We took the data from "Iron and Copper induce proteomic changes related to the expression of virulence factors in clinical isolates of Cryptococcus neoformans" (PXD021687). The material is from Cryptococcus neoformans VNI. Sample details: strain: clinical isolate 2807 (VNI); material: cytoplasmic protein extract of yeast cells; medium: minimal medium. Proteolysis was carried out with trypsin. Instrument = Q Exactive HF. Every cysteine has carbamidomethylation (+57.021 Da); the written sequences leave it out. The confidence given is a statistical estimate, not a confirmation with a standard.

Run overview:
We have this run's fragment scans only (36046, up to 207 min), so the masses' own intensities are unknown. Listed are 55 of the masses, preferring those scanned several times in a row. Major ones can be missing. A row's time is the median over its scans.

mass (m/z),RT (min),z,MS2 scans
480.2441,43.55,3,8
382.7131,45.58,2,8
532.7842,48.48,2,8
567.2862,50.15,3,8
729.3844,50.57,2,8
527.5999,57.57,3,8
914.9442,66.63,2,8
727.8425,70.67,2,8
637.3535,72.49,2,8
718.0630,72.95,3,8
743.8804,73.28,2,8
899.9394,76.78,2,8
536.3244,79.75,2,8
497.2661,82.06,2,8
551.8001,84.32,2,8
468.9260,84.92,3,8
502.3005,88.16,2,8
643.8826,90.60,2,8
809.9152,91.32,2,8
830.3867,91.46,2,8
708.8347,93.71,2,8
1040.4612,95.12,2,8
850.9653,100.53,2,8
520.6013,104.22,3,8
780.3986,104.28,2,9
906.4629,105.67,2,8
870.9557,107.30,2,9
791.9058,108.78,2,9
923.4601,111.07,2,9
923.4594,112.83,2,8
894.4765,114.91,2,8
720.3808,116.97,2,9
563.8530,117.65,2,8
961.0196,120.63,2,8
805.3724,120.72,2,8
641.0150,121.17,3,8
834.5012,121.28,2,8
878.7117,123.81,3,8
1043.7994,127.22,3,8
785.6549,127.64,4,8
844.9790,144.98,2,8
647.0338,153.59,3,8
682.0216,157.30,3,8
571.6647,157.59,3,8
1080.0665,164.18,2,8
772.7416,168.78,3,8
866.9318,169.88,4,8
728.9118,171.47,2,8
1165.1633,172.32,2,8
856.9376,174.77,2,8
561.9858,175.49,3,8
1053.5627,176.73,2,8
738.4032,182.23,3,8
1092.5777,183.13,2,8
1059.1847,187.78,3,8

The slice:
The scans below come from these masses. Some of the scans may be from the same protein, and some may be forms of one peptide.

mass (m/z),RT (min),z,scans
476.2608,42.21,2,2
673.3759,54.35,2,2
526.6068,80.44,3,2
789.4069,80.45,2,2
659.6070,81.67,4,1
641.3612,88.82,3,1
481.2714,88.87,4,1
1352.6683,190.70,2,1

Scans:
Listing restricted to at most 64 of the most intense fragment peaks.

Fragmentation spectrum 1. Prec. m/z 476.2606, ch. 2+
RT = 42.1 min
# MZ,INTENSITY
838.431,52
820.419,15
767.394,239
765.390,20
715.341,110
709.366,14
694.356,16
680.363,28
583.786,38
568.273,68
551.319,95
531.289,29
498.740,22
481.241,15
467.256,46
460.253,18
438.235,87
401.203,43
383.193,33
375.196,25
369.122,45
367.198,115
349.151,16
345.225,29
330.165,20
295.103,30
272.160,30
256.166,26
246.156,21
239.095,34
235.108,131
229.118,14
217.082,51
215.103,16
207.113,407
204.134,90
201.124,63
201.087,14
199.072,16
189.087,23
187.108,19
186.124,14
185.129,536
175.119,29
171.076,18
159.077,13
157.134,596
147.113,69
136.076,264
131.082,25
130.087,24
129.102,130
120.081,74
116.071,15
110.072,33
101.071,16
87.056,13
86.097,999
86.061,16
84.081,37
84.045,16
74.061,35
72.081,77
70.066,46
Fragment assignments:
84.045: imm. E-H2O
84.081: imm. K-NH3
86.097: imm. L/I
129.102: y1-H2O
130.087: y1-NH3
131.082: internal-AS-CO
136.076: imm. Y
147.113: y1
157.134: a2
159.077: internal-AS
185.129: b2
186.124: y2-H2O
187.108: y2-NH3
189.087: internal-SE-CO
199.072: internal-SE-H2O
204.134: y2
207.113: internal-AY-CO
217.082: internal-SE
235.108: internal-AY
272.160: b3
330.165: internal-SEL
367.198: y3
375.196: y7-H2O^2+
383.193: b4-H2O
401.203: b4
438.235: y4
467.256: parent-H2O^2+
551.319: y5
680.363: y6
767.394: y7
820.419: y8-H2O
838.431: y8
Top hit: LASELAYGK (prob. 0.99)
Protein: Aspartate aminotransferase (CNAG_06026, J9W2B5)

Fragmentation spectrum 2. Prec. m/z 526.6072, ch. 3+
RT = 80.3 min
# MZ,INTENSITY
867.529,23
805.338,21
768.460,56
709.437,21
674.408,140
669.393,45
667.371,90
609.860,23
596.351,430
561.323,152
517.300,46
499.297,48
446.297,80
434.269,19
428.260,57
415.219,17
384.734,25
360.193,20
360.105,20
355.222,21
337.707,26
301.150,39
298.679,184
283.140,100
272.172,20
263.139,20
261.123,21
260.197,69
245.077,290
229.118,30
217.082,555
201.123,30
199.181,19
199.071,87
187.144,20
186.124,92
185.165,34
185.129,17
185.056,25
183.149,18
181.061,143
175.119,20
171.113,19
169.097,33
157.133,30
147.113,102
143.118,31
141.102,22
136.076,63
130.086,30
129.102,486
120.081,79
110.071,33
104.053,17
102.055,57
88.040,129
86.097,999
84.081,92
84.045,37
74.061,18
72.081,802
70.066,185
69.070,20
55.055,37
Fragment assignments:
70.066: imm. P
72.081: imm. V
74.061: y1^2+
84.045: imm. E-H2O
84.081: imm. K-NH3
86.097: imm. L/I
88.040: a1
102.055: imm. E
129.102: y1-H2O
130.086: y1-NH3
136.076: imm. Y
147.113: y1
186.124: internal-GK
201.123: internal-LD-CO
217.082: a2
229.118: internal-LD
245.077: b2
260.197: y2
261.123: internal-PY
263.139: internal-YV
301.150: internal-DGK
337.707: y6^2+
360.105: b3
360.193: internal-PYV
415.219: internal-VLDS
446.297: y4
517.300: y9^2+
561.323: y5
609.860: y11^2+
667.371: y12^2+
674.408: y6
805.338: b7
Top hit: DEDGKPYVLDSVLK (prob. 0.99)
Protein: Aspartate aminotransferase (CNAG_06026, J9W2B5)

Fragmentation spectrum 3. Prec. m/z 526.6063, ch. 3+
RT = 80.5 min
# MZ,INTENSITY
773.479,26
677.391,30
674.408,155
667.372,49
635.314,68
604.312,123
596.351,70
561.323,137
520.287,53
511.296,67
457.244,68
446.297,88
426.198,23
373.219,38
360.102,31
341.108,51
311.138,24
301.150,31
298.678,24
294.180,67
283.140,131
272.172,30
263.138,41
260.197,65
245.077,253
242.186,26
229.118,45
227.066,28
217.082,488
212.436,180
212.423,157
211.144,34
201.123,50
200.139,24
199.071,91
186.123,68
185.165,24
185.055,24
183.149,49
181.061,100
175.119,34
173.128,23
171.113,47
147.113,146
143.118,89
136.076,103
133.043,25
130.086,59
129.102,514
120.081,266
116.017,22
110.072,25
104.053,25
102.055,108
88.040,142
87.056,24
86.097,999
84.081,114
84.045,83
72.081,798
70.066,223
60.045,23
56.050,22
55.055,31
The same precursor as scan 2 and at about the same time. Shared peaks include scan 2's b2, b3, y1, y2, y4, y5, y6 and y12^2+.
Fragment assignments:
60.045: imm. S
70.066: imm. P
72.081: imm. V
84.045: imm. E-H2O
84.081: imm. K-NH3
86.097: imm. L/I
88.040: a1
102.055: imm. E
129.102: y1-H2O
130.086: y1-NH3
136.076: imm. Y
147.113: y1
186.123: internal-GK
201.123: internal-LD-CO
217.082: a2
227.066: b2-H2O
229.118: internal-LD
242.186: y2-H2O
245.077: b2
260.197: y2
263.138: internal-YV
301.150: internal-DGK
360.102: b3
446.297: y4
561.323: y5
667.372: y12^2+
674.408: y6
773.479: y7
Top hit: DEDGKPYVLDSVLK (prob. 0.99)
Protein: Aspartate aminotransferase (CNAG_06026, J9W2B5)

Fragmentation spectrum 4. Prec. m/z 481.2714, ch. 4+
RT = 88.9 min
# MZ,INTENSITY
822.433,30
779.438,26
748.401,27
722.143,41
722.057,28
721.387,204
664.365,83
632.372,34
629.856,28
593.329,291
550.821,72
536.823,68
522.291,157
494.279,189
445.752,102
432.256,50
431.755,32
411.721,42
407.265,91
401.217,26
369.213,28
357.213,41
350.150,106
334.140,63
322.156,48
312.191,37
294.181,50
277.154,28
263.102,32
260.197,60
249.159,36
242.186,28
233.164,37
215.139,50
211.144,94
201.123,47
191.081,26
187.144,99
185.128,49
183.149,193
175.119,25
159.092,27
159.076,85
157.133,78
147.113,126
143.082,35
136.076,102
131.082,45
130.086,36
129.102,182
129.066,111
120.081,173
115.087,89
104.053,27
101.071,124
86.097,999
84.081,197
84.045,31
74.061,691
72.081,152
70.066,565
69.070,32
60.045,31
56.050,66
Fragment assignments:
70.066: imm. P
74.061: y1^2+
84.045: imm. E-H2O
84.081: imm. K-NH3
86.097: imm. L/I
101.071: internal-GA-CO
115.087: internal-AA-CO
120.081: imm. F
129.066: internal-GA
129.102: y1-H2O
130.086: y1-NH3
131.082: internal-TG-CO
136.076: imm. Y
143.082: internal-AA
147.113: y1
159.076: internal-TG
183.149: internal-LP-CO
187.144: internal-IT-CO
211.144: internal-LP
215.139: internal-IT
242.186: b2
249.159: internal-YL-CO
260.197: y2
263.102: internal-DF
277.154: internal-YL
294.181: internal-PIT-H2O
312.191: internal-PIT
334.140: internal-ADF
357.213: b3
369.213: internal-PITG
407.265: y3
411.721: y8^2+
445.752: b7^2+
494.279: b8^2+
522.291: y4
550.821: b9^2+
593.329: y5
629.856: b11^2+
664.365: y6
721.387: y7
822.433: y8
Top hit: KLDKEYLPITGAADFIK (prob. 0.99)
Protein: Aspartate aminotransferase (CNAG_06026, J9W2B5)

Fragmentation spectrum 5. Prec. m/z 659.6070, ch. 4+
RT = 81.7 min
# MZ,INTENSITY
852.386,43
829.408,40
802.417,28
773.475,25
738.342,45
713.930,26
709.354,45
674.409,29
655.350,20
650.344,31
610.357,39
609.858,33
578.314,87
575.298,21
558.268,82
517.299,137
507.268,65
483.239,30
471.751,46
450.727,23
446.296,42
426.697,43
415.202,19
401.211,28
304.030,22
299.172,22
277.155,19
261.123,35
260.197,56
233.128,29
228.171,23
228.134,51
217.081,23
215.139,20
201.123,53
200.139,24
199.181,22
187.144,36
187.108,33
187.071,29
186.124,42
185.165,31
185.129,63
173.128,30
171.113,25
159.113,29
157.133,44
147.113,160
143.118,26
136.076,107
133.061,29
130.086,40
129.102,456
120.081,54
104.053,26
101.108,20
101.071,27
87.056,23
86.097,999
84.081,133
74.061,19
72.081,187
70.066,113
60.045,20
Relative to scan 2, this peptide measures about 1057.60 Da heavier. Shared peaks include that scan's y1, y1^2+, y2, y4, y6, y9^2+ and y11^2+.
Fragment assignments:
60.045: imm. S
70.066: imm. P
72.081: imm. V
74.061: y1^2+
84.081: imm. K-NH3
86.097: imm. L/I
87.056: imm. N
101.108: a1
129.102: y1-H2O
130.086: y1-NH3
136.076: imm. Y
143.118: internal-LG-CO
147.113: y1
159.113: internal-SV-CO
171.113: internal-LG
186.124: internal-GK
187.108: internal-SV
200.139: internal-NL-CO
215.139: y4-NH3^2+
228.134: internal-NL
228.171: b2
233.128: internal-PY-CO
260.197: y2
261.123: internal-PY
446.296: y4
517.299: y9^2+
578.314: b11-H2O^2+
609.858: y11^2+
610.357: y11^2+ 13C
655.350: parent-NH3^4+
674.409: y6
709.354: b13^2+
773.475: y7
Top hit: KVNLGVGAYRDEDGKPYVLDSVLK (prob. 0.90)
Protein: Aspartate aminotransferase (CNAG_06026, J9W2B5)

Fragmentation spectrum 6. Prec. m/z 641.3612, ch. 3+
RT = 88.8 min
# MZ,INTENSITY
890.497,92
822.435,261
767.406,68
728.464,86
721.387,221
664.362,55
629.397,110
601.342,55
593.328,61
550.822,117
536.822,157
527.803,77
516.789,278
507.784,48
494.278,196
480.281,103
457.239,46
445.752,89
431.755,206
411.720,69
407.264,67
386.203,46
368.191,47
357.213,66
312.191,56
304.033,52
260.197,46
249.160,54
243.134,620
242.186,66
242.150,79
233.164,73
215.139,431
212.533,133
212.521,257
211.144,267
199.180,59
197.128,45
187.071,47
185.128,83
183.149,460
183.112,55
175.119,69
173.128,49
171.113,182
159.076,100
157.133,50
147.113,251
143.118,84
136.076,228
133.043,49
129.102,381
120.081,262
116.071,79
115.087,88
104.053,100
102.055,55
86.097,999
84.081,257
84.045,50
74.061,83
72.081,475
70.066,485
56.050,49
Same neutral mass as scan 4, at another charge and at about the same time. Recurring here: scan 4's y1^2+, y2, y3, y5, y6, y7, y8 and y8^2+.
Fragment assignments:
70.066: imm. P
74.061: y1^2+
84.045: imm. E-H2O
84.081: imm. K-NH3
86.097: imm. L/I
102.055: imm. E
120.081: imm. F
129.102: y1-H2O
136.076: imm. Y
147.113: y1
159.076: internal-TG
183.149: internal-LP-CO
187.071: internal-AD
197.128: internal-IT-H2O
211.144: internal-LP
215.139: internal-IT
242.186: b2
260.197: y2
312.191: internal-PIT
357.213: b3
407.264: y3
411.720: y8^2+
445.752: b7^2+
494.278: b8^2+
507.784: y10-H2O^2+
516.789: y10^2+
550.822: b9^2+
593.328: y5
601.342: b10^2+
664.362: y6
721.387: y7
822.435: y8
890.497: b7
Top hit: KLDKEYLPITGAADFIK (prob. 0.99)
Protein: Aspartate aminotransferase (CNAG_06026, J9W2B5)

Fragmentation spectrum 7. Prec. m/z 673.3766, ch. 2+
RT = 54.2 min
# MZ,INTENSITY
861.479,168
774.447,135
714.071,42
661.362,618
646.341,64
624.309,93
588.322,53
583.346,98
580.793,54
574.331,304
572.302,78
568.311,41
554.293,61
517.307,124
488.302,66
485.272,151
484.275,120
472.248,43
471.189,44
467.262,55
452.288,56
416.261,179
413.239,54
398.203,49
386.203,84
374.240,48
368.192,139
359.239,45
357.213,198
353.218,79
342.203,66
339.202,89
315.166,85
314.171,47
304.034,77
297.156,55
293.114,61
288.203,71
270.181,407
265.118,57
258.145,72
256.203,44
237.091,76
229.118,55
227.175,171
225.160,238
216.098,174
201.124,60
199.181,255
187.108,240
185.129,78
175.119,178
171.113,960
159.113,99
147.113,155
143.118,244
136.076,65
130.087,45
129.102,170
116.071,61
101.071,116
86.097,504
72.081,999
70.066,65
Fragment assignments:
72.081: imm. V
86.097: imm. L/I
101.071: imm. Q
143.118: a2
159.113: internal-VS-CO
171.113: b2
175.119: y1
185.129: internal-AL
187.108: internal-VS
201.124: internal-SI
216.098: internal-SQ
258.145: internal-AVS
270.181: b3
288.203: y2
297.156: internal-VSQ-H2O
315.166: internal-VSQ
339.202: b4-H2O
357.213: b4
359.239: y3
386.203: internal-AVSQ
416.261: y4
467.262: b5-H2O
485.272: b5
517.307: y5
554.293: b6-H2O
572.302: b6
574.331: y6
588.322: y12^2+
661.362: y7
774.447: y8
861.479: y9
Top hit: VAVSQSISGTGALR (prob. 0.99)
Protein: Aspartate aminotransferase (CNAG_06026, J9W2B5)

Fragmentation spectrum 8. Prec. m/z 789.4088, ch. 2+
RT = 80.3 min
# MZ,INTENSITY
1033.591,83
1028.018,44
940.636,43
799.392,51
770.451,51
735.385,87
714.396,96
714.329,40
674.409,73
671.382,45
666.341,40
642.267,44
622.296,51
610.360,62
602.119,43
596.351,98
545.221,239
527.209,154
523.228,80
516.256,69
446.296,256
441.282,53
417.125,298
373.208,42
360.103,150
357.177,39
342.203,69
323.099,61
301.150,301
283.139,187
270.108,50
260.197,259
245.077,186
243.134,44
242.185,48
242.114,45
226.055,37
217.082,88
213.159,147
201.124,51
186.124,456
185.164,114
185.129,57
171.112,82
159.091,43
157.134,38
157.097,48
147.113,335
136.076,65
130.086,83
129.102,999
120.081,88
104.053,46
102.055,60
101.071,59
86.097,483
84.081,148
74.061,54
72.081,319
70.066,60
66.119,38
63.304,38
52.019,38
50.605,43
The same neutral mass as scan 2, in a different charge state and at about the same time. Shared peaks include scan 2's b2, b3, y1, y2, y4 and y6.
Fragment assignments:
70.066: imm. P
72.081: imm. V
84.081: imm. K-NH3
86.097: imm. L/I
102.055: imm. E
129.102: y1-H2O
130.086: y1-NH3
136.076: imm. Y
147.113: y1
185.164: internal-VL-CO
186.124: internal-GK
213.159: internal-VL
217.082: a2
242.185: y2-H2O
245.077: b2
260.197: y2
301.150: internal-DGK
360.103: b3
417.125: b4
446.296: y4
527.209: b5-H2O
545.221: b5
642.267: b6
674.409: y6
1033.591: y9
Top hit: DEDGKPYVLDSVLK (prob. 0.99)
Protein: Aspartate aminotransferase (CNAG_06026, J9W2B5)

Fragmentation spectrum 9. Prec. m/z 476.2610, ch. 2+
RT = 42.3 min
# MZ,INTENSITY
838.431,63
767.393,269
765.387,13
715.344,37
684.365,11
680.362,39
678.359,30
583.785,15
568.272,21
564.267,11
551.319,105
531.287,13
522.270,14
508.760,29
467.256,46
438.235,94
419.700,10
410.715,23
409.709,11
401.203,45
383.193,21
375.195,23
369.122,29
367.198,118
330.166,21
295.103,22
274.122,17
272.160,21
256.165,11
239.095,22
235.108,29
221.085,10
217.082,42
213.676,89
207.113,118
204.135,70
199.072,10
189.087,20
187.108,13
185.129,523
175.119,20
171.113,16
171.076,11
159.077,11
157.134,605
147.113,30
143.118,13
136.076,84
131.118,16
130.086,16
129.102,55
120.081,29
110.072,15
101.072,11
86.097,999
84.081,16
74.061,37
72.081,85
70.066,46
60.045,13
The same precursor as scan 1 and at about the same time. Shared peaks include that scan's y1, y2, y3, y4, y5, y6, y7 and y8.
Fragment assignments:
60.045: imm. S
84.081: imm. K-NH3
86.097: imm. L/I
129.102: y1-H2O
130.086: y1-NH3
136.076: imm. Y
147.113: y1
157.134: a2
159.077: internal-AS
185.129: b2
187.108: y2-NH3
189.087: internal-SE-CO
199.072: internal-SE-H2O
204.135: y2
207.113: internal-AY-CO
217.082: internal-SE
235.108: internal-AY
272.160: b3
330.166: internal-SEL
367.198: y3
375.195: y7-H2O^2+
383.193: b4-H2O
401.203: b4
410.715: y8-H2O^2+
438.235: y4
467.256: parent-H2O^2+
551.319: y5
680.362: y6
767.393: y7
838.431: y8
Top hit: LASELAYGK (prob. 0.99)
Protein: Aspartate aminotransferase (CNAG_06026, J9W2B5)

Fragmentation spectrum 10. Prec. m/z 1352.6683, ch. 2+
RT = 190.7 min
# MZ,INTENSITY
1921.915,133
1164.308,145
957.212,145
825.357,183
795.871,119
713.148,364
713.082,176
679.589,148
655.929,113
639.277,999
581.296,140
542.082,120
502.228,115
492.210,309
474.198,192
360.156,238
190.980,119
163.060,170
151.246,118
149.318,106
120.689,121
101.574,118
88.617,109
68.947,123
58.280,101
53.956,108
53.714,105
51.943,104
Fragment assignments:
360.156: b3-H2O
474.198: b4-H2O
492.210: b4
581.296: y5
639.277: b5
825.357: b6
Top hit: [Acetyl]-SFTNFWAGVPEGPPDPILGVTDAFK (prob. 0.60); or something else (prob. 0.40)
Protein: Aspartate aminotransferase (CNAG_06026, J9W2B5), if the peptide is right

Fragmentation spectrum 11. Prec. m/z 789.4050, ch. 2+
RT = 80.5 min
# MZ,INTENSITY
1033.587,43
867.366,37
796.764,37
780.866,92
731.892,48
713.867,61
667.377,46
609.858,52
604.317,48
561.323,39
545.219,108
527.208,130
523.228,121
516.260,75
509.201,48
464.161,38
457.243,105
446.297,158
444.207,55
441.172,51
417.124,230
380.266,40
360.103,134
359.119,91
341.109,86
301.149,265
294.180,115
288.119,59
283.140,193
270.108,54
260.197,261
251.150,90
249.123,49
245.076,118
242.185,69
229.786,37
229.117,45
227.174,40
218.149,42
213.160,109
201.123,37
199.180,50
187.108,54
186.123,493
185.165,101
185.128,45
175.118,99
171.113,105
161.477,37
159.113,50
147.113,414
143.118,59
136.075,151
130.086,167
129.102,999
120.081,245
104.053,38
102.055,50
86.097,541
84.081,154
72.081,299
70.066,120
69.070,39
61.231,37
Same neutral mass as scan 3, in a different charge state and at about the same time. Shared peaks include that scan's b2, b3, y1, y2, y4, y5 and y12^2+.
Fragment assignments:
70.066: imm. P
72.081: imm. V
84.081: imm. K-NH3
86.097: imm. L/I
102.055: imm. E
129.102: y1-H2O
130.086: y1-NH3
136.075: imm. Y
147.113: y1
242.185: y2-H2O
245.076: b2
260.197: y2
301.149: internal-DGK
360.103: b3
417.124: b4
446.297: y4
527.208: b5-H2O
545.219: b5
561.323: y5
609.858: y11^2+
667.377: y12^2+
731.892: y13^2+
1033.587: y9
Top hit: DEDGKPYVLDSVLK (prob. 0.99)
Protein: Aspartate aminotransferase (CNAG_06026, J9W2B5)

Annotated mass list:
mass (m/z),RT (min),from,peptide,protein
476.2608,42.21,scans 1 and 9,LASELAYGK,Aspartate aminotransferase (J9W2B5)
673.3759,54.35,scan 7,VAVSQSISGTGALR,Aspartate aminotransferase (J9W2B5)
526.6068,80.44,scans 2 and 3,DEDGKPYVLDSVLK,Aspartate aminotransferase (J9W2B5)
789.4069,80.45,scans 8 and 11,DEDGKPYVLDSVLK,Aspartate aminotransferase (J9W2B5)
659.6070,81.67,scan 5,KVNLGVGAYRDEDGKPYVLDSVLK,Aspartate aminotransferase (J9W2B5)
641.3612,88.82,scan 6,KLDKEYLPITGAADFIK,Aspartate aminotransferase (J9W2B5)
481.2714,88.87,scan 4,KLDKEYLPITGAADFIK,Aspartate aminotransferase (J9W2B5)
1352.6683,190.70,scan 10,[Acetyl]-SFTNFWAGVPEGPPDPILGVTDAFK (uncertain),"Aspartate aminotransferase (J9W2B5), if the peptide is right"

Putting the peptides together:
- Scans 1, 2, 3, 4, 5, 6, 7, 8, 9 and 11: 5 peptides of Aspartate aminotransferase (CNAG_06026, J9W2B5). These scans cover residues 33-56, 65-90 and 100-113 of its 413 residues. Scan 10 may belong here too.